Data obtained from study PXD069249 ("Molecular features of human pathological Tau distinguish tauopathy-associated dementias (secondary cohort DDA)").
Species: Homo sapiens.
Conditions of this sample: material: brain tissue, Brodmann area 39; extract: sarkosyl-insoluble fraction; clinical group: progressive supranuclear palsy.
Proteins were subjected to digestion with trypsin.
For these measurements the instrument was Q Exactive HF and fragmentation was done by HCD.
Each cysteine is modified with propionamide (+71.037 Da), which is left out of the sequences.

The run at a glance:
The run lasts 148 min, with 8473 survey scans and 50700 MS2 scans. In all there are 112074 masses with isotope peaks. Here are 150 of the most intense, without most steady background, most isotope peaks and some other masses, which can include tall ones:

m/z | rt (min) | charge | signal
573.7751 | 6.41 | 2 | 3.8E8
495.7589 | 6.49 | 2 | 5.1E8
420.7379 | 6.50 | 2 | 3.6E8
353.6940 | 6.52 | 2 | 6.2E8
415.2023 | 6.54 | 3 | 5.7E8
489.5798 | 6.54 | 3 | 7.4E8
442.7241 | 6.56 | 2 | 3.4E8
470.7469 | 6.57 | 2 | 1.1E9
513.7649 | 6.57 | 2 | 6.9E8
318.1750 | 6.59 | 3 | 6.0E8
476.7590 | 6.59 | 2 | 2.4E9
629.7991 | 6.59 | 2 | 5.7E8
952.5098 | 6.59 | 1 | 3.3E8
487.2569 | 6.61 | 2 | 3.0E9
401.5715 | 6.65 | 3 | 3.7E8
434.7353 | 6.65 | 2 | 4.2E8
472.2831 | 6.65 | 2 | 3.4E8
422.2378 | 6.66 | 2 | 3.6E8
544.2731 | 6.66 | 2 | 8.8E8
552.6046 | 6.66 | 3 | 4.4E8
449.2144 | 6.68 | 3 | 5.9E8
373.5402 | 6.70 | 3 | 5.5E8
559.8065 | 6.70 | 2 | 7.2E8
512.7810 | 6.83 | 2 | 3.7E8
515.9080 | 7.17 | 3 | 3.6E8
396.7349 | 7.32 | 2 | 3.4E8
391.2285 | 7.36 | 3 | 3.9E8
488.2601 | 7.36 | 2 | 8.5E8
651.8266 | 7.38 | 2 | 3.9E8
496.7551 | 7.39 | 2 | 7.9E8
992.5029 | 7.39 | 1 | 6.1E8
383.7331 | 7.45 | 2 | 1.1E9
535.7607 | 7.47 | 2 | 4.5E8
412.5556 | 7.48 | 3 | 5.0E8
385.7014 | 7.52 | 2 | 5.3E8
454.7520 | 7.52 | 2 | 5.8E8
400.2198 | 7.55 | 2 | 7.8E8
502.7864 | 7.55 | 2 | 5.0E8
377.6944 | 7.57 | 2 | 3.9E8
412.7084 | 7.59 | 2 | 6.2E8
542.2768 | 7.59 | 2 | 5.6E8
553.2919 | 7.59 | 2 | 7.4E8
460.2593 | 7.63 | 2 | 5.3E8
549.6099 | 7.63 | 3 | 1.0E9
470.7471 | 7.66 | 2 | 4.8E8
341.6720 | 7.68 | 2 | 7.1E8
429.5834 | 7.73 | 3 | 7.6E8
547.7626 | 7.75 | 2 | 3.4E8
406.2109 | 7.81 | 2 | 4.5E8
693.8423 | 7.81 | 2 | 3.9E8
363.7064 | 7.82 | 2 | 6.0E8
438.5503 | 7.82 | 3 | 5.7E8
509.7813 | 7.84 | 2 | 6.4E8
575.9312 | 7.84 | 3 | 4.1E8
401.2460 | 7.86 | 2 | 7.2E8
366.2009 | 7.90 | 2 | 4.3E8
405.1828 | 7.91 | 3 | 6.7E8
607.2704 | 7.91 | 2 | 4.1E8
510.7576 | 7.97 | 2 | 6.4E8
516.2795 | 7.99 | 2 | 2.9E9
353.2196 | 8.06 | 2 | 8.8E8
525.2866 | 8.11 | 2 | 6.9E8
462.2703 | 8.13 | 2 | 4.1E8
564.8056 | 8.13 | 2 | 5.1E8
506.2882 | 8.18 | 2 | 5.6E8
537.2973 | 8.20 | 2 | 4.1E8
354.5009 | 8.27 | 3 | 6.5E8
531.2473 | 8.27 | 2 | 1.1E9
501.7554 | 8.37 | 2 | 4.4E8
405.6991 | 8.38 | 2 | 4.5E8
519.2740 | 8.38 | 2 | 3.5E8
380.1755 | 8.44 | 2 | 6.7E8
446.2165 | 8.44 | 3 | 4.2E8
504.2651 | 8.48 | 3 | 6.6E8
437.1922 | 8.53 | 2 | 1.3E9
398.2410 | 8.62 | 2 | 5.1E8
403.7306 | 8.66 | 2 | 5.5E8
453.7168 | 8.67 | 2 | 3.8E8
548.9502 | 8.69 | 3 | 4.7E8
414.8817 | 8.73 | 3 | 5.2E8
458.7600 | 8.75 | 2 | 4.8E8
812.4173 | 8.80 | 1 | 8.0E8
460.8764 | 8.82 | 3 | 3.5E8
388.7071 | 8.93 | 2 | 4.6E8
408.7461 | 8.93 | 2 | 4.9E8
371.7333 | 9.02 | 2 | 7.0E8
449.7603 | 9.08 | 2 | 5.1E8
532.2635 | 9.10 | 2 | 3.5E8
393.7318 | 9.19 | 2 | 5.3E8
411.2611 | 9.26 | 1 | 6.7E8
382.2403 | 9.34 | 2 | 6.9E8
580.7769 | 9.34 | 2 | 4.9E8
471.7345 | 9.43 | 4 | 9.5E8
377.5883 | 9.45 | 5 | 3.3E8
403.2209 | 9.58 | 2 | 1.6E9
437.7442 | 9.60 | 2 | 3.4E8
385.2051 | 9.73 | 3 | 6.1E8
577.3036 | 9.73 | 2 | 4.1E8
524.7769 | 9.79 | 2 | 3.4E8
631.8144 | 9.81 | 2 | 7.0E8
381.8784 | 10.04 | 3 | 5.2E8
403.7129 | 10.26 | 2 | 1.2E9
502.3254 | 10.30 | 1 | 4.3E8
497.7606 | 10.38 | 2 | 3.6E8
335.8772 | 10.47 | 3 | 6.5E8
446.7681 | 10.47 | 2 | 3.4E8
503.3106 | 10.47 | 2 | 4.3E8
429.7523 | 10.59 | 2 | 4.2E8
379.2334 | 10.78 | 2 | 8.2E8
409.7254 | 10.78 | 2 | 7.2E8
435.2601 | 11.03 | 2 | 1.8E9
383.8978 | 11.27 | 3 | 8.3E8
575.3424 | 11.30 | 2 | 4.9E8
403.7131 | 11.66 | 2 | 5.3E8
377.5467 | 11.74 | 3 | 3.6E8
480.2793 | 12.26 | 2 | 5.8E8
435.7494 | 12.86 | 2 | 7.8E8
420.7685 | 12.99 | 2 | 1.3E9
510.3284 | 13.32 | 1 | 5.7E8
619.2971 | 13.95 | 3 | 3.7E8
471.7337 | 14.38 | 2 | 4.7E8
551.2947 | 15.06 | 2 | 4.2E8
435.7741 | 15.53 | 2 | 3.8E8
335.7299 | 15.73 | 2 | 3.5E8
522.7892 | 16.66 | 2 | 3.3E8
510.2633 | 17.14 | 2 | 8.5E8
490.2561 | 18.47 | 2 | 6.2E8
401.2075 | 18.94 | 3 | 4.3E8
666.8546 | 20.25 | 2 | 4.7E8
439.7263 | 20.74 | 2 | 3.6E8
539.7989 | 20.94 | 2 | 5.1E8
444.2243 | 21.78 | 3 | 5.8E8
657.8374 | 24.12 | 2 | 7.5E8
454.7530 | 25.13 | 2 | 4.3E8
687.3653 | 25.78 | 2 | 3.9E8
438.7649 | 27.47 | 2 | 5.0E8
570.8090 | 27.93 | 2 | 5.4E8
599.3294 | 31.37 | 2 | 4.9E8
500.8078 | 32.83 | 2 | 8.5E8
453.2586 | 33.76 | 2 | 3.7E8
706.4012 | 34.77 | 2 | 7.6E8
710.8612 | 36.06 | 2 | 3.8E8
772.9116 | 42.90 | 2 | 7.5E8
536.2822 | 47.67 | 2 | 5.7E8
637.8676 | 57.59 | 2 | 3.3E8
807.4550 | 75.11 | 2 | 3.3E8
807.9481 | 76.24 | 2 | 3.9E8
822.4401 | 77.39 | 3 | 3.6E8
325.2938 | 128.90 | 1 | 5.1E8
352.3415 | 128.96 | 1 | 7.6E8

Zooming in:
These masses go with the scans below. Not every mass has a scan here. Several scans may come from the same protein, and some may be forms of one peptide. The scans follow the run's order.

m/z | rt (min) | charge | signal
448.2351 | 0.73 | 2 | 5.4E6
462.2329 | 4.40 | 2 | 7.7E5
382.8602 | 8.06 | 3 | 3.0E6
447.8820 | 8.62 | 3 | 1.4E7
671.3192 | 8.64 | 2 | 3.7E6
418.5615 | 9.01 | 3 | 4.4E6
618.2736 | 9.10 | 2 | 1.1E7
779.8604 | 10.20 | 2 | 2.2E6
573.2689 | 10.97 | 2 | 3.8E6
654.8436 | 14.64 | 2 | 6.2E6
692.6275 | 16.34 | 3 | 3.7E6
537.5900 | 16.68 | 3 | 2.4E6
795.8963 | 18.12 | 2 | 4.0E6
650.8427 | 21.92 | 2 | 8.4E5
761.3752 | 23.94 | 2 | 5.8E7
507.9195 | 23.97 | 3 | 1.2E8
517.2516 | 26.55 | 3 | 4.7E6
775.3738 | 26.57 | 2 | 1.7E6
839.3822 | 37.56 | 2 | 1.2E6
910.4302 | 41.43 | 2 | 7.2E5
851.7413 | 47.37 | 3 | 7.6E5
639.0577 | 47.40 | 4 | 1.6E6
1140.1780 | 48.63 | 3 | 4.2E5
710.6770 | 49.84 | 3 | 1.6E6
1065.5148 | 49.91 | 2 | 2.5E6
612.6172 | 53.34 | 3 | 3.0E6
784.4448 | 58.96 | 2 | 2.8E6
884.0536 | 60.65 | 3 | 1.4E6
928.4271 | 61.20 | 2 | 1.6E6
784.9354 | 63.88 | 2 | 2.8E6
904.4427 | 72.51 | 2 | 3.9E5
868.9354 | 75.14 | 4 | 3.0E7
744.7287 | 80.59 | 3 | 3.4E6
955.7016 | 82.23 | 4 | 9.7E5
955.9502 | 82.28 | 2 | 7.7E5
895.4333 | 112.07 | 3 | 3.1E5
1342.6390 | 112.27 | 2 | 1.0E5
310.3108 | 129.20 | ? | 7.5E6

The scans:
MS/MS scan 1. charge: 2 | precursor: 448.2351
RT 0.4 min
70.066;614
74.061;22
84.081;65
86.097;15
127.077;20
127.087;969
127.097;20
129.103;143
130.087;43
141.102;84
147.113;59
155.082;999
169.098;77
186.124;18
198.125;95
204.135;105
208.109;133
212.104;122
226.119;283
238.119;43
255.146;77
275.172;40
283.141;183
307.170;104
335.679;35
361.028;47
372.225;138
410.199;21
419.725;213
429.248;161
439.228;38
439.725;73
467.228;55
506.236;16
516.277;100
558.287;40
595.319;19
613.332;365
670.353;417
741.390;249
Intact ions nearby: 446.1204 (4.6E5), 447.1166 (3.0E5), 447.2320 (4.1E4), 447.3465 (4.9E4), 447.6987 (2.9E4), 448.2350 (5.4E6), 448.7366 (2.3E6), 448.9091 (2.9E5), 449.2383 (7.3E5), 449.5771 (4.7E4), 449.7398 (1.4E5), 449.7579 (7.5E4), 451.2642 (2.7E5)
Fragment ions: 155.08 is b2, 127.09 is a2, 70.07 is imm. P, 670.35 is y8, 613.33 is y7, 226.12 is b3, 741.39 is y9, 419.73 is y10 2+, 283.14 is b4, 429.25 is y5, 129.10 is y1-H2O, 372.23 is y4, 208.11 is b3-H2O, 204.14 is y2, 307.17 is y7 2+, 516.28 is y6, 198.13 is a3, 141.10 is int. PA-CO, 255.15 is a4, 169.10 is int. PA, 439.73 is parent-NH3 2+, 84.08 is imm. K-NH3, 147.11 is y1, 467.23 is b6, 130.09 is y1-NH3, 275.17 is y3, 439.23 is parent-H2O 2+, 335.68 is y8 2+, 595.32 is y7-H2O, 186.12 is y2-H2O, 506.24 is b7-H2O
Candidate: GPAGPSGPAGK (0.99)
Source protein: Collagen alpha-2(I) chain (COL1A2, P08123)

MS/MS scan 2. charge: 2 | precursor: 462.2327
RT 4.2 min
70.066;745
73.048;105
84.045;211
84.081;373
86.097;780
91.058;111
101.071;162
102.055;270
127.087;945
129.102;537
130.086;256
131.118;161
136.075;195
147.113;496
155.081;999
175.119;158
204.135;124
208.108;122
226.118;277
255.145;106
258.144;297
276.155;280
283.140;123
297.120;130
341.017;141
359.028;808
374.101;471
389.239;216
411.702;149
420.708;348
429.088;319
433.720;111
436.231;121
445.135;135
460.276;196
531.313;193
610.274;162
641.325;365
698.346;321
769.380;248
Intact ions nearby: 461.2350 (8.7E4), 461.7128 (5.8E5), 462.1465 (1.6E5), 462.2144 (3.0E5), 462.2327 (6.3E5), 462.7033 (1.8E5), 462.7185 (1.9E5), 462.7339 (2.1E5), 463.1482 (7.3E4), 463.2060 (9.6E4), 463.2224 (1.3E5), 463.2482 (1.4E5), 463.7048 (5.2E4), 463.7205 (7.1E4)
Relative to scan 1, the neutral mass is about 28.00 Da heavier. Shared peaks include scan 1's b2, b3, b4, y1 and y2. Shifted by that mass, divided by the ion's charge: that scan's y7 to 641.33, y8 to 698.35, y9 to 769.38, y10 2+ to 433.72.
Fragment ions: 155.08 is b2, 127.09 is a2, 70.07 is imm. P, 129.10 is y1-H2O, 147.11 is y1, 84.08 is imm. K-NH3, 641.33 is y7, 698.35 is y8, 258.14 is y3-NH3, 226.12 is b3, 130.09 is y1-NH3, 769.38 is y9, 204.14 is y2, 283.14 is b4, 208.11 is b3-H2O, 433.72 is y10 2+, 255.15 is a4
Candidate: GPAGPS[+27.9949]GPAGK (0.85); else other (0.15)
Source protein: Collagen alpha-2(I) chain (COL1A2, P08123)

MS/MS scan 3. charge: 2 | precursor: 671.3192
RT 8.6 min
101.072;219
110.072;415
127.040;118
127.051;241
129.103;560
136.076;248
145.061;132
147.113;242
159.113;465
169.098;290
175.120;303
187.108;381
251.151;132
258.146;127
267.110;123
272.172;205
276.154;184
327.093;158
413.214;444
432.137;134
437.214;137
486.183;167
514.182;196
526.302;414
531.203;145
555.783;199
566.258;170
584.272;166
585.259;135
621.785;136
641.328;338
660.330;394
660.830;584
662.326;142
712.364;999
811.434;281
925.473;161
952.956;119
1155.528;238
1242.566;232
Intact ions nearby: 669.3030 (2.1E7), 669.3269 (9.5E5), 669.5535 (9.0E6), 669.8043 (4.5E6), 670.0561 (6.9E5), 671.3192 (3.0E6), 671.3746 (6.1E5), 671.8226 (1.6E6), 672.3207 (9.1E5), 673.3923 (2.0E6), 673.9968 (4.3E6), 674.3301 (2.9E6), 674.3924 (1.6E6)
Fragment ions: 712.36 is y6, 129.10 is y1-H2O, 159.11 is a2, 413.21 is y3, 110.07 is imm. H, 526.30 is y4, 187.11 is b2, 641.33 is y5, 169.10 is b2-H2O, 811.43 is y7, 147.11 is y1, 1155.53 is y10, 1242.57 is y11, 514.18 is b5-NH3, 276.15 is y2, 925.47 is y8, 531.20 is b5, 437.21 is int. ADLH, 621.79 is y11 2+, 432.14 is int. SS[+27.9949]DN, 251.15 is int. LH, 258.15 is y2-H2O, 267.11 is int. HE
Candidate: VSS[+27.9949]DNVADLHEK (0.90)
Source protein: Proteasome subunit beta type-5 (PSMB5, P28074)

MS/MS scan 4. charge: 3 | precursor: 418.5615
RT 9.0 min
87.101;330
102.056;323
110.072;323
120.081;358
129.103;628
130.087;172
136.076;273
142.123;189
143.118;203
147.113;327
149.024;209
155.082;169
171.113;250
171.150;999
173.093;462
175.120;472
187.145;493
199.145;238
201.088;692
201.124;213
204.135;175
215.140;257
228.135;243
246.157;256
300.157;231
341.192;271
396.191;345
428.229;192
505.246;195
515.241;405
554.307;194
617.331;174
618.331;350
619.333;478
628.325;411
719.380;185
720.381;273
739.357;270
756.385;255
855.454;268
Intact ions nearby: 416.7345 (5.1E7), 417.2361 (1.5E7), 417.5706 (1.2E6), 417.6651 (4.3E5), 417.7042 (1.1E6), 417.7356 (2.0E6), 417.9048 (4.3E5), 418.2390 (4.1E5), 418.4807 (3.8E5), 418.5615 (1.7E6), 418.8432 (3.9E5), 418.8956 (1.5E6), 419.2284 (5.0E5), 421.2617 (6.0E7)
Fragment ions: 171.15 is a2, 129.10 is y1-H2O, 628.33 is y5, 515.24 is y4, 147.11 is y1, 110.07 is imm. H, 102.06 is imm. E, 341.19 is y3, 739.36 is y6-NH3, 855.45 is y7, 756.39 is y6, 199.15 is b2, 300.16 is int. VAE, 428.23 is y7 2+, 204.14 is y2, 130.09 is y1-NH3
Candidate: VVAEVQICHGK (0.99)
Source protein: IgGFc-binding protein (FCGBP, Q9Y6R7)

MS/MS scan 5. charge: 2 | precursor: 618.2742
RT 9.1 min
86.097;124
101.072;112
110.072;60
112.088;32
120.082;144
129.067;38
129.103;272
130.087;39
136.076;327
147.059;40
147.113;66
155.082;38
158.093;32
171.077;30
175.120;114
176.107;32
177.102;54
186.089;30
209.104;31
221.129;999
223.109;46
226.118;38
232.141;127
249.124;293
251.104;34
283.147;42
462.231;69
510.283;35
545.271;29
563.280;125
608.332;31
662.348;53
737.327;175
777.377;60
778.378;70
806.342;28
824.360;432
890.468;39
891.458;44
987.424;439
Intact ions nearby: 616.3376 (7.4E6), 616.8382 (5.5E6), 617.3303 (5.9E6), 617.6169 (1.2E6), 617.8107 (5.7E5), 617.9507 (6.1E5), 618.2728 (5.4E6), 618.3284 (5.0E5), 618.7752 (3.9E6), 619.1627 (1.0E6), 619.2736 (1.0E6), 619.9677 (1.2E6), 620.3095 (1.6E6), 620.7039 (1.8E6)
Fragment ions: 221.13 is a2, 987.42 is y8, 824.36 is y7, 136.08 is imm. Y, 249.12 is b2, 737.33 is y6, 120.08 is imm. F, 232.14 is y2, 563.28 is y5, 175.12 is y1, 462.23 is y4, 223.11 is int. YS-CO, 251.10 is int. YS, 158.09 is y1-NH3, 112.09 is imm. R-NH3, 545.27 is y5-H2O, 806.34 is y7-H2O
Candidate: TFYSCTTEGR (0.99)
Source protein: Fibronectin (FN1, P02751)

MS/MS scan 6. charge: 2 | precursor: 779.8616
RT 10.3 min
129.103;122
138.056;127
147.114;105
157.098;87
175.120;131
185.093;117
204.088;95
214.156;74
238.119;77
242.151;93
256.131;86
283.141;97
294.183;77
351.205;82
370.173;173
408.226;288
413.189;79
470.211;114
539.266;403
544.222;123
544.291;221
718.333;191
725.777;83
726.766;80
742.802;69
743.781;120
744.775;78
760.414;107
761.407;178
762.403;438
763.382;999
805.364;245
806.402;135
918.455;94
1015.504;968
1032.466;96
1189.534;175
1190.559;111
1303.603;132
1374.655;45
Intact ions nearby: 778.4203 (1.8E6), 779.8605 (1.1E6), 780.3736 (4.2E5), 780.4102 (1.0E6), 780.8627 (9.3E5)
Fragment ions: 1015.50 is y9, 805.36 is y7, 544.29 is y5, 718.33 is y6, 1189.53 is y10, 370.17 is b4, 1303.60 is y11, 175.12 is y1, 544.22 is b5, 185.09 is b2, 283.14 is int. PAN, 918.46 is y8, 157.10 is a2, 256.13 is b3, 238.12 is b3-H2O, 1374.66 is y12
Candidate: SPANCPLSCPANSR (0.99)
Source protein: IgGFc-binding protein (FCGBP, Q9Y6R7)

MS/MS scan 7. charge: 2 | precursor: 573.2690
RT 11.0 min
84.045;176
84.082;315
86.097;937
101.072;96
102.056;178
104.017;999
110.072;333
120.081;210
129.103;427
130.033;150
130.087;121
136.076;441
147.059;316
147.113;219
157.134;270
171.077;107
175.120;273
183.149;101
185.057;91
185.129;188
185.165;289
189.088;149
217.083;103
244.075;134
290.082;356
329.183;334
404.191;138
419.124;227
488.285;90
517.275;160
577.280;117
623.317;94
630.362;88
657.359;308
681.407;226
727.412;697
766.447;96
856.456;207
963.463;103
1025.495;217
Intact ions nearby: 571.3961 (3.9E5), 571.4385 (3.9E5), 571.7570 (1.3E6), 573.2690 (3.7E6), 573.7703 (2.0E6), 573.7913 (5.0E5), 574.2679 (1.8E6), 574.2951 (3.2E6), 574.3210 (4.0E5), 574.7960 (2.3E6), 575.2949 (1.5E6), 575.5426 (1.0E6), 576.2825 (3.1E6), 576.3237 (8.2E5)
Fragment ions: 86.10 is imm. L/I, 727.41 is y6, 290.08 is b2, 147.06 is a1, 175.12 is y1, 419.12 is b3, 856.46 is y7, 102.06 is imm. E, 84.05 is imm. E-H2O, 517.28 is y4, 404.19 is y3, 630.36 is y5
Candidate: CDEPILS[+27.9949]NR (0.90)
Source protein: Phosphatidylethanolamine-binding protein 1 (PEBP1, P30086)

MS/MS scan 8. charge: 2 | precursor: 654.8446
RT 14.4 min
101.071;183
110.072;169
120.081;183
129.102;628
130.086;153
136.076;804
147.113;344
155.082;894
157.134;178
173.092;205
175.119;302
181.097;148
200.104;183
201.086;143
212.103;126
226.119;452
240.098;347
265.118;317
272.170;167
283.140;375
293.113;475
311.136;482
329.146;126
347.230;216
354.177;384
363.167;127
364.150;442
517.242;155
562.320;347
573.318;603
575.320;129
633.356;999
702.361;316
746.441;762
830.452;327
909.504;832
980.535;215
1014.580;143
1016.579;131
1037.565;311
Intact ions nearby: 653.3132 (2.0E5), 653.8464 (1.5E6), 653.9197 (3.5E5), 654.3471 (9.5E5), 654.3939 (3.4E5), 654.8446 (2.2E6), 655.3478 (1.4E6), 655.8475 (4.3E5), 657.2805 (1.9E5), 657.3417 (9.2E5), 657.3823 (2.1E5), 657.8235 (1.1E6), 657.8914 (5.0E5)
Fragment ions: 633.36 is y6, 909.50 is y8, 136.08 is imm. Y, 746.44 is y7, 129.10 is y1-H2O, 311.14 is b4-H2O, 562.32 is y5, 147.11 is y1, 1037.57 is y10, 347.23 is y3, 980.54 is y9, 173.09 is a2, 101.07 is imm. Q, 200.10 is int. AGA, 130.09 is y1-NH3, 201.09 is b2, 363.17 is int. AGAY, 329.15 is b4
Candidate: AT[+27.9949]AGAYIASQTVK (0.60); else [+27.9949]-ATAGAYIASQTVK (0.05); else other (0.35)
The fragments leave the site open.
Source protein: Proteasome subunit beta type-5 (PSMB5, P28074), if the peptide is right

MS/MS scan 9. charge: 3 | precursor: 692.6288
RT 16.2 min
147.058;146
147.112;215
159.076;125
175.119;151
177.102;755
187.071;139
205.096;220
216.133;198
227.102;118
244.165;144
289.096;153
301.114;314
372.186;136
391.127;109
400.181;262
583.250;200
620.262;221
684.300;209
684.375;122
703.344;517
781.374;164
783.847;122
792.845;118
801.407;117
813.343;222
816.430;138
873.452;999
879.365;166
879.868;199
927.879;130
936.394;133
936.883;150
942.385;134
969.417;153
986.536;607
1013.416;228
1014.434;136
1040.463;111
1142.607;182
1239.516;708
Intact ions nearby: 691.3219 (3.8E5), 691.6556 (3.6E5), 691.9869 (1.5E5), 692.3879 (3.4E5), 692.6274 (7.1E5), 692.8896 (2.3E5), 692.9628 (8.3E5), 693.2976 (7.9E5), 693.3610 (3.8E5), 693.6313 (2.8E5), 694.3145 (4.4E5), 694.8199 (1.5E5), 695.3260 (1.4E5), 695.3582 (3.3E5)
Fragment ions: 177.10 is a2, 1239.52 is y10, 1013.42 is y8, 813.34 is y6, 620.26 is y10 2+, 205.10 is b2, 147.11 is y1, 684.30 is y5, 583.25 is y4, 879.87 is y14 2+ isotope, 879.37 is y14 2+, 942.39 is y7, 936.39 is y15 2+, 927.88 is y15-NH3 2+, 391.13 is int. CES
Candidate: GFNCESKPEAEETCFDK (0.99)
Source protein: Fibronectin (FN1, P02751)

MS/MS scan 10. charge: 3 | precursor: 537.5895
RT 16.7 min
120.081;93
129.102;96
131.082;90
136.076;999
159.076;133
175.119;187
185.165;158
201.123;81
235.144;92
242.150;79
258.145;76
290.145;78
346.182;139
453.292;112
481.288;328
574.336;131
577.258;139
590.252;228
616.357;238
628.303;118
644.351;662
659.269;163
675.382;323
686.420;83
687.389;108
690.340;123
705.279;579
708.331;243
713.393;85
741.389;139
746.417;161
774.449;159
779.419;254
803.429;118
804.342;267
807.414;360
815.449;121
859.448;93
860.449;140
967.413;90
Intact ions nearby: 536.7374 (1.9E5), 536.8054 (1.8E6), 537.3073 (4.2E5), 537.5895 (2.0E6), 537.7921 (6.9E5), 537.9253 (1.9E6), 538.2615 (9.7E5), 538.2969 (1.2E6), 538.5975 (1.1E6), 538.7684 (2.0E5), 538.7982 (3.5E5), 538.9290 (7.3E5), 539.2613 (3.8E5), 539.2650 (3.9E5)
Fragment ions: 136.08 is imm. Y, 644.35 is b6, 705.28 is y6, 807.41 is b7, 481.29 is b5, 804.34 is y7, 779.42 is a7, 616.36 is a6, 590.25 is y5, 175.12 is y1, 346.18 is y3, 453.29 is a5, 967.41 is y8
Candidate: RGPGLYYVDS[+27.9949]EGNR (0.90)
Source protein: Proteasome subunit beta type-5 (PSMB5, P28074)

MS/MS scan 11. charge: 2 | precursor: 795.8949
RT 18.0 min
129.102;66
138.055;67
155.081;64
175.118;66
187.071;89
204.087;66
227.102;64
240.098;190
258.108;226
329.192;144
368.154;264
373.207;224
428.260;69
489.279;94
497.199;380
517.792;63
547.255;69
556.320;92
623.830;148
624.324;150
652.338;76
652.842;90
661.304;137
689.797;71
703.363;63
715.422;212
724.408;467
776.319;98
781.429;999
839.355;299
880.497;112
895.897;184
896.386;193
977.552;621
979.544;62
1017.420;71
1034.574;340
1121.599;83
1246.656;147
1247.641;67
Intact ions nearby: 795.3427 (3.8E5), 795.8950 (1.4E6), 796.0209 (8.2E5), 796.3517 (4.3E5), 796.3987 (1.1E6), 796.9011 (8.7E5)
Fragment ions: 781.43 is y9, 977.55 is y11, 724.41 is y8, 1034.57 is y12, 623.83 is y14 2+, 1246.66 is y14, 329.19 is y3, 880.50 is y10, 489.28 is y11 2+, 556.32 is y6, 652.84 is y15 2+ isotope, 187.07 is b2, 652.34 is y15 2+, 428.26 is y4, 175.12 is y1, 155.08 is int. GP, 517.79 is y12 2+
Candidate: GETGPS[+27.9949]GPVGPAGAVGPR (0.60); else other (0.40)
Source protein: Collagen alpha-2(I) chain (COL1A2, P08123), if the peptide is right

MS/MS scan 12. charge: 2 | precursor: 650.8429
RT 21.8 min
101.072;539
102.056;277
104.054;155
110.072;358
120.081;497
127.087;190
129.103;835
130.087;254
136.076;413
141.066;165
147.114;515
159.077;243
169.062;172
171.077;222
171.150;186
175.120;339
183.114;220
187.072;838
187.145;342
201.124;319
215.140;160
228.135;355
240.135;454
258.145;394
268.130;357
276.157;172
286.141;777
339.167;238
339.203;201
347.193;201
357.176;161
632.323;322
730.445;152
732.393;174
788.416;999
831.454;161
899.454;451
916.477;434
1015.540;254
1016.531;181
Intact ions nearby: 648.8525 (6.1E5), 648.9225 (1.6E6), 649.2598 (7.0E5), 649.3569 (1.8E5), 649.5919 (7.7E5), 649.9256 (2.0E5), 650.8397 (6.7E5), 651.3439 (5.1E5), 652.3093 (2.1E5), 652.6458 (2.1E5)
Fragment ions: 788.42 is y8, 187.07 is b2, 129.10 is y1-H2O, 286.14 is b3, 101.07 is imm. Q, 147.11 is y1, 899.45 is y9-NH3, 916.48 is y9, 258.15 is a3, 268.13 is b3-H2O, 228.14 is int. VQ, 632.32 is y6, 102.06 is a1, 130.09 is y1-NH3, 1015.54 is y10, 159.08 is a2, 347.19 is y3, 169.06 is b2-H2O, 276.16 is y2, 357.18 is int. AS[+27.9949]VA
Candidate: EGVVQGVAS[+27.9949]VAEK (0.85); else other (0.15)
Source protein: Beta-synuclein (SNCB, Q16143)

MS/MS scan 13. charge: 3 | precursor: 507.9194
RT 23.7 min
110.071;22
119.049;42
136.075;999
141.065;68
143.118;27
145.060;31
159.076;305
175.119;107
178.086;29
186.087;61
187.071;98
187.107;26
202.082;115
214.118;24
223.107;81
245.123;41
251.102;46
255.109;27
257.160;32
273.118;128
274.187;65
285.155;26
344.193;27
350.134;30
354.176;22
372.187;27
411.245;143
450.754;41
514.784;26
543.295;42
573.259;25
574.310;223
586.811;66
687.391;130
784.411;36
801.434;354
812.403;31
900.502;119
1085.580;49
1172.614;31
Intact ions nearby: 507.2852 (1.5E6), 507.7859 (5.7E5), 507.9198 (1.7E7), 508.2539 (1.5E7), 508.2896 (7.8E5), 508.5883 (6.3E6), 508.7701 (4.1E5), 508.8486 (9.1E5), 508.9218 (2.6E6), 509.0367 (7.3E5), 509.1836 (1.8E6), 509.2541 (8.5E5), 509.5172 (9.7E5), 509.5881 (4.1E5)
Fragment ions: 136.08 is imm. Y, 801.43 is y6, 159.08 is a2, 574.31 is y4, 411.25 is y3, 687.39 is y5, 273.12 is int. SGGA, 900.50 is y7, 202.08 is int. SGG, 175.12 is y1, 187.07 is b2, 223.11 is int. YS-CO, 586.81 is y11 2+, 274.19 is y2, 186.09 is int. GGA, 1085.58 is y10, 251.10 is int. YS, 543.30 is y10 2+, 450.75 is y7 2+, 784.41 is y6-NH3, 257.16 is y2-NH3, 145.06 is int. SG, 1172.61 is y11, 350.13 is b3, 285.16 is int. AVN, 514.78 is y9 2+, 214.12 is int. VN, 110.07 is imm. H
Candidate: DAYSGGAVNLYHVR (0.99)
Source protein: Proteasome subunit beta type-5 (PSMB5, P28074)

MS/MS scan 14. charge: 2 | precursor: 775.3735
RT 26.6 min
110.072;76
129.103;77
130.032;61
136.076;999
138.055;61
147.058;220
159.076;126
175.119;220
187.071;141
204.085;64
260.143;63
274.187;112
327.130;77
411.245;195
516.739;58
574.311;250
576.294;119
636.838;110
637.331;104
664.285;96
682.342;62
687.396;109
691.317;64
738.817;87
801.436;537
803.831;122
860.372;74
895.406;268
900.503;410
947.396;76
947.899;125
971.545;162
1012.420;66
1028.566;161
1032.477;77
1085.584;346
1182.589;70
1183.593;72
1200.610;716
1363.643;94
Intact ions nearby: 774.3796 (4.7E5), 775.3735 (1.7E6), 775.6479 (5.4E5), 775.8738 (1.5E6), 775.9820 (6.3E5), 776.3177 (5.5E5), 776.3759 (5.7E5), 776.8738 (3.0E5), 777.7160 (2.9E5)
Compared with scan 13, this peptide measures about 28.00 Da heavier. The peaks in common include that scan's y1, y2, y3, y4, y5, y6, y7 and y10. Moved by the same mass: scan 13's y11 to 1200.61.
Fragment ions: 136.08 is imm. Y, 1200.61 is y11, 801.44 is y6, 900.50 is y7, 1085.58 is y10, 574.31 is y4, 175.12 is y1, 411.25 is y3, 971.55 is y8, 1028.57 is y9, 187.07 is b2, 159.08 is a2, 274.19 is y2, 687.40 is y5, 110.07 is imm. H, 1183.59 is y11-NH3, 1182.59 is y11-H2O, 682.34 is y12 2+
Candidate: DAYS[+27.9949]GGAVNLYHVR (0.90)
Source protein: Proteasome subunit beta type-5 (PSMB5, P28074)

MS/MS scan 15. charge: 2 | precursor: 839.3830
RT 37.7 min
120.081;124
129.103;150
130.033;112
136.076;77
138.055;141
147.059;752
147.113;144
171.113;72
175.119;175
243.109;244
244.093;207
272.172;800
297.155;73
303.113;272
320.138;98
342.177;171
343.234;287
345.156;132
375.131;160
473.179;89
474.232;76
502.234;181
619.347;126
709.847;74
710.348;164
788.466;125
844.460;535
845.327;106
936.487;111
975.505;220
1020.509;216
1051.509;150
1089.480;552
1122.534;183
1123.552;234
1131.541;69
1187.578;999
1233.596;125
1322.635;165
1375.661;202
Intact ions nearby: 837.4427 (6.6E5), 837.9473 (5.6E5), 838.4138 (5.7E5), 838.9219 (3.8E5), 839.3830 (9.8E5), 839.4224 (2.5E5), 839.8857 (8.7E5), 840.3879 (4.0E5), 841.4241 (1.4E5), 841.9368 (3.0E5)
Fragment ions: 1187.58 is y10, 844.46 is y7, 343.23 is y3, 303.11 is b3, 975.51 is y8, 1375.66 is y12, 502.23 is int. PQFE, 129.10 is y1-H2O, 147.11 is y1, 619.35 is y5, 120.08 is imm. F, 473.18 is b5-H2O
Candidate: GACSTPDMPQFEPVK (0.99)
Source protein: Band 4.1-like protein 1 (EPB41L1, Q9H4G0)

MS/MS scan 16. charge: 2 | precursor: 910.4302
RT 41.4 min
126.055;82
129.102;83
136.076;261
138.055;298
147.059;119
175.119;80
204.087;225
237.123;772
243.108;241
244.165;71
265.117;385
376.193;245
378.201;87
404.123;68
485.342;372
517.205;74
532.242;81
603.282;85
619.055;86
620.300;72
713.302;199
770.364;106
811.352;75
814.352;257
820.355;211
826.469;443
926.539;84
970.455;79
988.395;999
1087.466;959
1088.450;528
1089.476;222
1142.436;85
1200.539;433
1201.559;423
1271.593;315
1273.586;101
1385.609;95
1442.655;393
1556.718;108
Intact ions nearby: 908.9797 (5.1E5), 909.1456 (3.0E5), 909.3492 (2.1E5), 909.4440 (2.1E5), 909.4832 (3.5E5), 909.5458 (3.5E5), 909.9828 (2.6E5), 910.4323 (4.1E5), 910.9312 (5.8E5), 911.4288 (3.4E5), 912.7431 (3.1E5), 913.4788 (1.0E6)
Fragment ions: 988.40 is y8, 1087.47 is y9, 237.12 is a2, 1200.54 is y10, 1442.66 is y13, 265.12 is b2, 1271.59 is y11, 136.08 is imm. Y, 814.35 is y7, 376.19 is y4, 243.11 is int. GNA, 713.30 is y6, 1385.61 is y12, 378.20 is b3, 603.28 is b6-NH3, 532.24 is b5-NH3, 175.12 is y1, 620.30 is b6
Candidate: TYLGNALVCTCYGGSR (0.99)
Source protein: Fibronectin (FN1, P02751)

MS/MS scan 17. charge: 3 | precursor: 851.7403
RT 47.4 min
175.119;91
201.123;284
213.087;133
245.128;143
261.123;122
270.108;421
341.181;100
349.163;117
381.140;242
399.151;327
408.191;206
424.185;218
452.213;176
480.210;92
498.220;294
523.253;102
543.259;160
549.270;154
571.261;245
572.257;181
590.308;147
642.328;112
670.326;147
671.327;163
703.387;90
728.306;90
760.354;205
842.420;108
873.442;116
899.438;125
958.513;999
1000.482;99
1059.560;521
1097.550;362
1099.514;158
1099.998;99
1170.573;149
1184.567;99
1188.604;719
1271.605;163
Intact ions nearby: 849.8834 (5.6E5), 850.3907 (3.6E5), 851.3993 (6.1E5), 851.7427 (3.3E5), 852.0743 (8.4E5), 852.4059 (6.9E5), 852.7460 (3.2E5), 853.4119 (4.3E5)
Fragment ions: 1097.55 is y10, 1271.61 is y12, 549.27 is b4, 899.44 is y8, 842.42 is y7, 1184.57 is y11, 1000.48 is y9
Candidate: YQKEEFCGLLSSPTGPLSSCHK (0.90)
Source protein: IgGFc-binding protein (FCGBP, Q9Y6R7)

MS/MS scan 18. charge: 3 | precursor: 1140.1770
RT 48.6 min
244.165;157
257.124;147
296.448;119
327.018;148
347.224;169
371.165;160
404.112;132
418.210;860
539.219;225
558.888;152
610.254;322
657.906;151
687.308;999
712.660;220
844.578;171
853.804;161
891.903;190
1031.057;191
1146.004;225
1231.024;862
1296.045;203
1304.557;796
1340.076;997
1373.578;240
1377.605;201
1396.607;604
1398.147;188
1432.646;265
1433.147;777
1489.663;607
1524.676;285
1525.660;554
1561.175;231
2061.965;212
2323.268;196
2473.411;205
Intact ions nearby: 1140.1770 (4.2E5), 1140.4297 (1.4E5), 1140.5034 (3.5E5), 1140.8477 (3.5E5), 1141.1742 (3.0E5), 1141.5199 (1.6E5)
Fragment ions: 687.31 is y6, 1340.08 is y24 2+, 1231.02 is y22 2+, 418.21 is y3, 1304.56 is y23 2+, 1396.61 is y25 2+, 610.25 is y11 2+, 1524.68 is y28 2+, 1373.58 is y13, 539.22 is b7-NH3, 1296.05 is y23-NH3 2+, 371.17 is b5, 244.17 is y2, 257.12 is int. GQA
Candidate: GGGQAANALAFGNSWQEETRPGCGATEPGDCPK (0.90)
Source protein: IgGFc-binding protein (FCGBP, Q9Y6R7)

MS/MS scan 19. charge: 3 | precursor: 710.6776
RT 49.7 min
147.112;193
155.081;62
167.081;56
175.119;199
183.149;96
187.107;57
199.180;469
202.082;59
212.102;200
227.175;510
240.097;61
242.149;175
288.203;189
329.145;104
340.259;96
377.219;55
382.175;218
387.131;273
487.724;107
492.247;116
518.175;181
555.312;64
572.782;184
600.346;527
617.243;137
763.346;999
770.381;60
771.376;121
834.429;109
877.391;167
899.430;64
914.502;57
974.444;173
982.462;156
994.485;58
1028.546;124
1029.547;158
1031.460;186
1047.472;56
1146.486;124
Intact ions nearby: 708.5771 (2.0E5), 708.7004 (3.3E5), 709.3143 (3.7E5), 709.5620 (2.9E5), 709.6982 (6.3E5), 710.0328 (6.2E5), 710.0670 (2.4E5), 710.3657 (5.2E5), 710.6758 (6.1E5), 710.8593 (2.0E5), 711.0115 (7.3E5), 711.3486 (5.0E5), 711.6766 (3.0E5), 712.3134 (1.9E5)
Fragment ions: 763.35 is y6, 227.18 is b2, 199.18 is a2, 387.13 is int. PCD, 382.18 is y6 2+, 212.10 is int. PN, 147.11 is y1, 1031.46 is y9, 518.18 is int. PCDM, 242.15 is int. IQ, 974.44 is y8, 877.39 is y7, 617.24 is int. PCDMV, 1146.49 is y10, 492.25 is y4, 487.72 is y8 2+, 329.15 is int. QAE, 340.26 is b3, 155.08 is int. GP, 377.22 is y3
Candidate: LLIQAEQTSDGPNPCDMVK (0.99)
Source protein: Voltage-dependent calcium channel subunit alpha-2/delta-1 (CACNA2D1, P54289)
Probably mixed in: HQLYIDETVNSNIPTNLR (3+, m/z 709.70): 175.12 is y1, 288.20 is y2, 600.35 is y5, 770.38 is b6, 914.50 is y8, 1028.55 is y9

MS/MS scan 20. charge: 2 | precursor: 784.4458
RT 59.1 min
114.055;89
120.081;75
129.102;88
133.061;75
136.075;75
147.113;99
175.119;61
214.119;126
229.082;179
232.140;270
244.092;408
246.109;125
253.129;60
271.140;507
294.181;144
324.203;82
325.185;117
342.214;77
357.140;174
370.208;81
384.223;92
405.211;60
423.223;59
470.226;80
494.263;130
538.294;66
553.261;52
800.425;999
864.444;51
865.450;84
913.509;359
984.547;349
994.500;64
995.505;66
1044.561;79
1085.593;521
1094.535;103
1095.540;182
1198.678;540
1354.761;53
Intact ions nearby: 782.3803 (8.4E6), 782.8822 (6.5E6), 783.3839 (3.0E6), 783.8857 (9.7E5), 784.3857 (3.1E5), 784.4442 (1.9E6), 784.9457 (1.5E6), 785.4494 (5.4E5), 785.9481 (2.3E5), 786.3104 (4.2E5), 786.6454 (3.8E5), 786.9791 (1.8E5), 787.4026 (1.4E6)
Fragment ions: 800.43 is y8, 1198.68 is y12, 1085.59 is y11, 271.14 is b3, 244.09 is int. ADG, 913.51 is y9, 984.55 is y10, 232.14 is y2, 214.12 is b2, 384.22 is int. NGVL, 370.21 is b4, 342.21 is a4, 175.12 is y1, 253.13 is b3-H2O, 1354.76 is y14
Candidate: VNGVLTALPVSVADGR (0.99)
Source protein: IgGFc-binding protein (FCGBP, Q9Y6R7)

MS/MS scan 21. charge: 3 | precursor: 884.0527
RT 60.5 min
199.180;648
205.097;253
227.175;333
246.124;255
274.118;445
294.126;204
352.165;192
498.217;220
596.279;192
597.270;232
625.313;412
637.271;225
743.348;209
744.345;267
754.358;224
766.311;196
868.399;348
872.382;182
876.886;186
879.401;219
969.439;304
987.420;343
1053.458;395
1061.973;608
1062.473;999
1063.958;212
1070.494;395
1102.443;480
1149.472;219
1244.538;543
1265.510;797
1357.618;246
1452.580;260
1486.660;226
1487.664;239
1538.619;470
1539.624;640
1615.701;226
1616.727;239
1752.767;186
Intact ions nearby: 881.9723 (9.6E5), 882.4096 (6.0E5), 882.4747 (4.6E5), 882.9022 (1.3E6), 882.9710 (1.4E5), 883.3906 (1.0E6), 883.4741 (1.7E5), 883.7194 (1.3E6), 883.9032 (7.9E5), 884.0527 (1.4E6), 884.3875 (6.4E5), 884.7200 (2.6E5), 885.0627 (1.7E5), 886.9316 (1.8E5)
Fragment ions: 1062.47 is y18 2+ isotope, 1061.97 is y18 2+, 1244.54 is y10, 625.31 is y5, 1053.46 is y9-NH3, 1070.49 is y9, 868.40 is y7, 969.44 is y8, 205.10 is b2, 1357.62 is y11, 1487.66 is y12 isotope, 1615.70 is y13, 1486.66 is y12, 637.27 is int. PMAAHE, 754.36 is y6, 352.17 is b3, 876.89 is y14 2+, 1752.77 is y14
Candidate: FGFCPMAAHEEICTTNEGVMYR isolated at M+2 (0.99)
Source protein: Fibronectin (FN1, P02751)

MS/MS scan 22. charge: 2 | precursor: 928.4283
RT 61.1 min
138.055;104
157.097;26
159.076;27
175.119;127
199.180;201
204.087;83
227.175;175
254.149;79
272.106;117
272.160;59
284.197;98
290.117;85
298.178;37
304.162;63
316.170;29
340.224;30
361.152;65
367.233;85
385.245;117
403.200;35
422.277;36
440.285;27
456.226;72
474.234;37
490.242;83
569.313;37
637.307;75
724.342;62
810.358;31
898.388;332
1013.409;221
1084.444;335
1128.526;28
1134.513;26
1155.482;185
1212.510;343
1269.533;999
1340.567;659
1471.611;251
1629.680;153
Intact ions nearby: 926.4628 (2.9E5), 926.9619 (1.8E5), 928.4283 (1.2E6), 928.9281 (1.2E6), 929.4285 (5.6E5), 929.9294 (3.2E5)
Fragment ions: 1269.53 is y11, 1340.57 is y12, 1212.51 is y10, 1084.44 is y8, 898.39 is y6, 1471.61 is y13, 1013.41 is y7, 199.18 is a2, 1155.48 is y9, 227.18 is b2, 1629.68 is y15, 175.12 is y1, 385.25 is b4, 272.11 is int. GTM-H2O, 284.20 is b3, 290.12 is int. GTM, 367.23 is b4-H2O, 490.24 is y3, 254.15 is int. LGT-H2O, 637.31 is y4, 361.15 is int. GTMA, 304.16 is y2, 724.34 is y5, 272.16 is int. LGT, 569.31 is b6-H2O, 403.20 is int. LGTM, 159.08 is int. GT
Candidate: LLGTMAGGAADCSFWER (0.99)
Source protein: Proteasome subunit beta type-5 (PSMB5, P28074)

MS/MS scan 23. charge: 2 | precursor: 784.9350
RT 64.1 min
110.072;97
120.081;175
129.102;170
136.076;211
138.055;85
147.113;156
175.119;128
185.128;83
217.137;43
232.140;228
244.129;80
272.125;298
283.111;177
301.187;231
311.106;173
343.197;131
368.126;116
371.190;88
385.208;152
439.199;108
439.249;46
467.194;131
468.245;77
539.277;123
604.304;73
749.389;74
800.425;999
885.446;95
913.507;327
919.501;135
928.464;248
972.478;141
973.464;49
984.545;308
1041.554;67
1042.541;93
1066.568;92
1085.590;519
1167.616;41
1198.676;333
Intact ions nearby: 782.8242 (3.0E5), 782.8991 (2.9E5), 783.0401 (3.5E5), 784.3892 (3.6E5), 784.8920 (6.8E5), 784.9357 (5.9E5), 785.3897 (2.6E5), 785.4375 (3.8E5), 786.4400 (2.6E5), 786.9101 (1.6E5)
Relative to scan 20, this peptide measures about 0.98 Da heavier. Shared peaks include that scan's y1, y2, y8, y9, y10, y11 and y12. Shifted by that mass: scan 20's b3 to 272.13, b4 to 371.19.
Fragment ions: 800.43 is y8, 1085.59 is y11, 1198.68 is y12, 913.51 is y9, 984.55 is y10, 272.13 is b3, 232.14 is y2, 385.21 is int. N[+0.9840]GVL, 343.20 is a4, 175.12 is y1, 371.19 is b4, 185.13 is int. AL, 244.13 is a3, 604.30 is y6
Candidate: VN[+0.9840]GVLTALPVSVADGR (0.98)
Source protein: IgGFc-binding protein (FCGBP, Q9Y6R7)

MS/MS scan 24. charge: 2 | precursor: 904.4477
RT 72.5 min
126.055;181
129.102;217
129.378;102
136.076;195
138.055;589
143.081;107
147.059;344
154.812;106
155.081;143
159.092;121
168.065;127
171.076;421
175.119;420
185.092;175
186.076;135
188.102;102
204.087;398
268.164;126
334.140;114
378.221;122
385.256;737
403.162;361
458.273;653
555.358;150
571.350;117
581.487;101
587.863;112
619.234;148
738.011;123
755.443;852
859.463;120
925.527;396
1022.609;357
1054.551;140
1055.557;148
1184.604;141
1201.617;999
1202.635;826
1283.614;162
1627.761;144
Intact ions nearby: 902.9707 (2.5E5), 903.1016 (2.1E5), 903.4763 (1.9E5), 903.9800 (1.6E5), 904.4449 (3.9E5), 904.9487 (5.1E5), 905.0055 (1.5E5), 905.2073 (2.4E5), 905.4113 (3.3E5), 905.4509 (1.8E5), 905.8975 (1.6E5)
Fragment ions: 1201.62 is y10, 385.26 is y3, 175.12 is y1, 925.53 is y8, 555.36 is y5, 1055.56 is y9 isotope, 1184.60 is y10-NH3, 1054.55 is y9, 268.16 is int. GLP, 334.14 is b3
Candidate: DAFCVFEQNQGLPLR (0.99)
Source protein: Amine oxidase [copper-containing] 3 (AOC3, Q16853)

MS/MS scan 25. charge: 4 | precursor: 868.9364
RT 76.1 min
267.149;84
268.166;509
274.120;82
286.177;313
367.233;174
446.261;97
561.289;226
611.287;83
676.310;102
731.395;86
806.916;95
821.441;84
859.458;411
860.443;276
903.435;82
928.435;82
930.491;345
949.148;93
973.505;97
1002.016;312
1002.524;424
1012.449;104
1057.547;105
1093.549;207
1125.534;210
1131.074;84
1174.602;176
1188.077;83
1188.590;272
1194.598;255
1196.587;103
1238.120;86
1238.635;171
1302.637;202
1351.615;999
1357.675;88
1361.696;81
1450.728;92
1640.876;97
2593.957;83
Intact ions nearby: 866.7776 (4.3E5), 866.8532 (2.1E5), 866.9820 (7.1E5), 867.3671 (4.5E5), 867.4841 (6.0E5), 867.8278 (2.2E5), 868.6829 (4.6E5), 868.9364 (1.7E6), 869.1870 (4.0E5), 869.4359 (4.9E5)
Fragment ions: 268.17 is int. GPL, 1002.52 is y19 2+, 859.46 is y9, 930.49 is y10, 1188.59 is y22 2+, 1194.60 is y12, 561.29 is y5, 1093.55 is y11, 1302.64 is y24 2+, 1057.55 is y20-H2O 2+, 446.26 is y4, 1640.88 is y16, 949.15 is y26 3+, 1357.68 is y25-H2O 2+, 731.40 is y7, 1238.12 is y23 2+, 1131.07 is y21 2+, 274.12 is b2
Candidate: WSGPLSLQEVDEQPQ[+0.9840]HPLHVTYAGAAVDELGK (0.60); else WSGPLSLQEVDEQ[+0.9840]PQHPLHVTYAGAAVDELGK (0.20); else other (0.20)
The fragments leave the site open.
Source protein: Phosphatidylethanolamine-binding protein 1 (PEBP1, P30086), if the peptide is right

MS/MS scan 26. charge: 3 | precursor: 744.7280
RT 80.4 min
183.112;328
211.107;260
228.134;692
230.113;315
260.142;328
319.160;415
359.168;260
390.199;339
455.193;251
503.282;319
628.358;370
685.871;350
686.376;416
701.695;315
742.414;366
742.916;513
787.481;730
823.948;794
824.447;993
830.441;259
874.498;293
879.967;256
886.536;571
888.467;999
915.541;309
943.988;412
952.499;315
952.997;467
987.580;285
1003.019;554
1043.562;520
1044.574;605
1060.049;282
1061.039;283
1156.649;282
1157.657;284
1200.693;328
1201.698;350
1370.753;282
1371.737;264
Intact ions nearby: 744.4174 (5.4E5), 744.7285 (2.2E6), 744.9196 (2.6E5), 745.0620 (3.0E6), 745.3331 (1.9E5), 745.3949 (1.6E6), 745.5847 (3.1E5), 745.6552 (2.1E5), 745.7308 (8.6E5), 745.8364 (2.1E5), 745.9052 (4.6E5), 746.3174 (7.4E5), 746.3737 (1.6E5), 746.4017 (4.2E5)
Fragment ions: 888.47 is y16 2+, 824.45 is y15 2+ isotope, 823.95 is y15 2+, 228.13 is b2, 1044.57 is y10 isotope, 1003.02 is y18 2+, 1043.56 is y10, 742.92 is y14 2+ isotope, 953.00 is y17 2+ isotope, 686.38 is y13 2+ isotope, 319.16 is y3, 943.99 is y17-NH3 2+, 628.36 is y12 2+, 742.41 is y14 2+, 685.87 is y13 2+, 390.20 is y4, 503.28 is y5, 952.50 is y17 2+, 230.11 is int. TQ, 1157.66 is y11 isotope, 1156.65 is y11, 1060.05 is y19 2+, 1370.75 is y13, 211.11 is b2-NH3, 830.44 is y8, 879.97 is y16-NH3 2+
Candidate: INTQEYLDVLGRPMVLAGDK (0.99)
Source protein: Voltage-dependent calcium channel subunit alpha-2/delta-1 (CACNA2D1, P54289)

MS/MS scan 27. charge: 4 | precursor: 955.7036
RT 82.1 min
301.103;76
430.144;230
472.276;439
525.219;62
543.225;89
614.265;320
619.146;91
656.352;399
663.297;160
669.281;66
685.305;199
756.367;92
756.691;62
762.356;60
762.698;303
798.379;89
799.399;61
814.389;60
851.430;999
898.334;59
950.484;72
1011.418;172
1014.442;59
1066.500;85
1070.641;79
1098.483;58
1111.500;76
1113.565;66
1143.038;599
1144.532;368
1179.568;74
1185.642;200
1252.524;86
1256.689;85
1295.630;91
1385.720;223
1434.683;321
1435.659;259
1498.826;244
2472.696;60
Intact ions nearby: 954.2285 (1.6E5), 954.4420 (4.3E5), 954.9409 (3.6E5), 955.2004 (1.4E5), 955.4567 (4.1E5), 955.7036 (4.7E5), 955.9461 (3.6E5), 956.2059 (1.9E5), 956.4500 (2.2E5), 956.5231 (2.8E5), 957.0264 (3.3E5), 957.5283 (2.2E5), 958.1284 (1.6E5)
Fragment ions: 851.43 is y7, 1143.04 is y21 2+, 663.30 is b5, 1295.63 is y11, 1252.52 is b11, 950.48 is y8, 762.36 is y21 3+
Candidate: LEQYEGPGFCGPLAPGTGGPFTTCHAHVPPESFFK isolated at M+2 (0.60); else other (0.40)
Source protein: IgGFc-binding protein (FCGBP, Q9Y6R7), if the peptide is right

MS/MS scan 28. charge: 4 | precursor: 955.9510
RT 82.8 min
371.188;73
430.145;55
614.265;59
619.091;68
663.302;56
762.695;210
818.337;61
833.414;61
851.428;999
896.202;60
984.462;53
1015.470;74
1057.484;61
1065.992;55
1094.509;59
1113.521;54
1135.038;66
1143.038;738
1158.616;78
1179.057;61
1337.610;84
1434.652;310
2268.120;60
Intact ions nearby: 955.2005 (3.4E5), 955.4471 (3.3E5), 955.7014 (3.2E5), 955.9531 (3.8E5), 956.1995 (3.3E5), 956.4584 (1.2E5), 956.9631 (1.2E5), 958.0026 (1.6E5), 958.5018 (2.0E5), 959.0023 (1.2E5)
Fragment ions: 851.43 is y7, 1143.04 is y21 2+, 1434.65 is b27 2+, 1158.62 is y10, 1015.47 is y18 2+, 371.19 is b3, 833.41 is y7-H2O, 1057.48 is y19-NH3 2+, 1094.51 is y20 2+, 663.30 is b5, 1065.99 is y19 2+
Candidate: LEQYEGPGFCGPLAPGTGGPFTTCHAHVPPESFFK isolated at M+3 (0.90)
Source protein: IgGFc-binding protein (FCGBP, Q9Y6R7)

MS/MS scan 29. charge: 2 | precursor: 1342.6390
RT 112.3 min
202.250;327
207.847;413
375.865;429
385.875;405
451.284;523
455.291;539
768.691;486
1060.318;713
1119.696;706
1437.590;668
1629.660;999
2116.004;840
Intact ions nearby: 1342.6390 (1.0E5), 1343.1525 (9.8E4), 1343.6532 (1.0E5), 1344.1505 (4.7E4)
Fragment ions: 1629.66 is y15, 2116.00 is y19, 455.29 is b4
Candidate: VIEINPYLLGTMAGGAADCSFWER (0.60); else other (0.40)
Source protein: Proteasome subunit beta type-5 (PSMB5, P28074), if the peptide is right

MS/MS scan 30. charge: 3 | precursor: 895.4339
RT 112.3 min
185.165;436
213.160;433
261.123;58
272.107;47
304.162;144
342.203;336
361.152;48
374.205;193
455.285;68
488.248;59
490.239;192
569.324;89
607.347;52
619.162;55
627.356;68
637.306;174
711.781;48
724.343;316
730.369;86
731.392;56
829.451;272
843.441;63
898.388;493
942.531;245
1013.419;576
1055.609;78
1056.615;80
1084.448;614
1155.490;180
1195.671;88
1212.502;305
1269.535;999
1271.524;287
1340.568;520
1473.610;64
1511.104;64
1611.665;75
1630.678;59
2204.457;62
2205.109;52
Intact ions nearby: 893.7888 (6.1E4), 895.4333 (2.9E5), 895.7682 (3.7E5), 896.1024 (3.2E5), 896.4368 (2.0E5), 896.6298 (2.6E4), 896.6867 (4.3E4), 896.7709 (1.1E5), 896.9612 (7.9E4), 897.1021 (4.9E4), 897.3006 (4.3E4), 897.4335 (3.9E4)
Against scan 22, this peptide measures about 828.44 Da heavier. Recurring here: that scan's y5, y6, y7, y8, y9, y10, y11 and y12. Moved by the same mass: that scan's b2 to 1055.61 (b9 here).
Fragment ions: 1269.54 is y11, 1084.45 is y8, 1013.42 is y7, 1340.57 is y12, 898.39 is y6, 185.17 is a2, 213.16 is b2, 342.20 is b3, 724.34 is y5, 1212.50 is y10, 829.45 is b7, 942.53 is b8, 374.21 is int. PYL, 490.24 is y3, 1155.49 is y9, 637.31 is y4, 304.16 is y2, 569.32 is b5, 1195.67 is b11-H2O, 1056.62 is b9 isotope, 1055.61 is b9, 1611.67 is y15-H2O, 455.29 is b4, 488.25 is int. INPY, 261.12 is int. PY, 361.15 is int. GTMA
Candidate: VIEINPYLLGTMAGGAADCSFWER (0.99)
Source protein: Proteasome subunit beta type-5 (PSMB5, P28074)

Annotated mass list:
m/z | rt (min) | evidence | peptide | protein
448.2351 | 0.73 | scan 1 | GPAGPSGPAGK | COL1A2
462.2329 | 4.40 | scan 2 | GPAGPS[+27.9949]GPAGK | COL1A2
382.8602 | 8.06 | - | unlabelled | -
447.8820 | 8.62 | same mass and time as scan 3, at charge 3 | VSS[+27.9949]DNVADLHEK | PSMB5
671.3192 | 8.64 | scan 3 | VSS[+27.9949]DNVADLHEK | PSMB5
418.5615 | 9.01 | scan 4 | VVAEVQICHGK | FCGBP
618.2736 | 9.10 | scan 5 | TFYSCTTEGR | FN1
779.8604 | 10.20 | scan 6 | SPANCPLSCPANSR | FCGBP
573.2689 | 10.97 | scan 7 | CDEPILS[+27.9949]NR | PEBP1
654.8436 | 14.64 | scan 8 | AT[+27.9949]AGAYIASQTVK (uncertain) | PSMB5, if the peptide is right
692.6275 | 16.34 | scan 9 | GFNCESKPEAEETCFDK | FN1
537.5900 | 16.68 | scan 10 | RGPGLYYVDS[+27.9949]EGNR | PSMB5
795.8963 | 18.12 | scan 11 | GETGPS[+27.9949]GPVGPAGAVGPR (uncertain) | COL1A2, if the peptide is right
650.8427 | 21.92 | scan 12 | EGVVQGVAS[+27.9949]VAEK | SNCB
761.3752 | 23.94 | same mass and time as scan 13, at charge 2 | DAYSGGAVNLYHVR | PSMB5
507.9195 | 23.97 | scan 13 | DAYSGGAVNLYHVR | PSMB5
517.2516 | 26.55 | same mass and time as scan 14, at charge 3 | DAYS[+27.9949]GGAVNLYHVR | PSMB5
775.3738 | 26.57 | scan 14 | DAYS[+27.9949]GGAVNLYHVR | PSMB5
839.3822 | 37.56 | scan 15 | GACSTPDMPQFEPVK | EPB41L1
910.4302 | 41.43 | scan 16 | TYLGNALVCTCYGGSR | FN1
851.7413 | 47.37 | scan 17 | YQKEEFCGLLSSPTGPLSSCHK | FCGBP
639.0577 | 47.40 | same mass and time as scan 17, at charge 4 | YQKEEFCGLLSSPTGPLSSCHK | FCGBP
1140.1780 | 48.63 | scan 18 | GGGQAANALAFGNSWQEETRPGCGATEPGDCPK | FCGBP
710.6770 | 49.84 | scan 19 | LLIQAEQTSDGPNPCDMVK | CACNA2D1
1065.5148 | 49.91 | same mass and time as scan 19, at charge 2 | LLIQAEQTSDGPNPCDMVK | CACNA2D1
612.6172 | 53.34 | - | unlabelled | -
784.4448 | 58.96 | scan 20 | VNGVLTALPVSVADGR | FCGBP
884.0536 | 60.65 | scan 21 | FGFCPMAAHEEICTTNEGVMYR isolated at M+2 | FN1
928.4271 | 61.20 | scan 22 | LLGTMAGGAADCSFWER | PSMB5
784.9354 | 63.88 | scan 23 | VN[+0.9840]GVLTALPVSVADGR | FCGBP
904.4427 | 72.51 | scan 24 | DAFCVFEQNQGLPLR | AOC3
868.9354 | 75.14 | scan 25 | WSGPLSLQEVDEQPQ[+0.9840]HPLHVTYAGAAVDELGK (uncertain) | PEBP1, if the peptide is right
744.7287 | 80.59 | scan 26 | INTQEYLDVLGRPMVLAGDK | CACNA2D1
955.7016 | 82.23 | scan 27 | LEQYEGPGFCGPLAPGTGGPFTTCHAHVPPESFFK isolated at M+2 (uncertain) | FCGBP, if the peptide is right
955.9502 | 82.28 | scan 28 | LEQYEGPGFCGPLAPGTGGPFTTCHAHVPPESFFK isolated at M+3 | FCGBP
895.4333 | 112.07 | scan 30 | VIEINPYLLGTMAGGAADCSFWER | PSMB5
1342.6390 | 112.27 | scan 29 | VIEINPYLLGTMAGGAADCSFWER (uncertain) | PSMB5, if the peptide is right
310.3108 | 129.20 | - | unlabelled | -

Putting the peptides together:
- Scans 3, 10, 13, 14, 22 and 30: 5 peptides of Proteasome subunit beta type-5 (PSMB5, P28074). These scans cover residues 93-116, 166-179, 226-239 and 246-257 of its 263 residues. Scans 8 and 29 may belong here too.
- Scans 4, 6, 17, 18, 20, 23 and 28: 6 peptides of IgGFc-binding protein (FCGBP, Q9Y6R7). These scans cover residues 737-750, 1018-1050, 1455-1476, 1756-1771, 1869-1903 and 5277-5287 of its 5405 residues. Scan 27 may belong here too.
- Scans 5, 9, 16 and 21: 4 peptides of Fibronectin (FN1, P02751). These scans cover residues 68-100, 370-379 and 458-479 of its 2477 residues.
- Scans 19 and 26: 2 peptides of Voltage-dependent calcium channel subunit alpha-2/delta-1 (CACNA2D1, P54289). These scans cover residues 421-440 and 1030-1048 of its 1103 residues.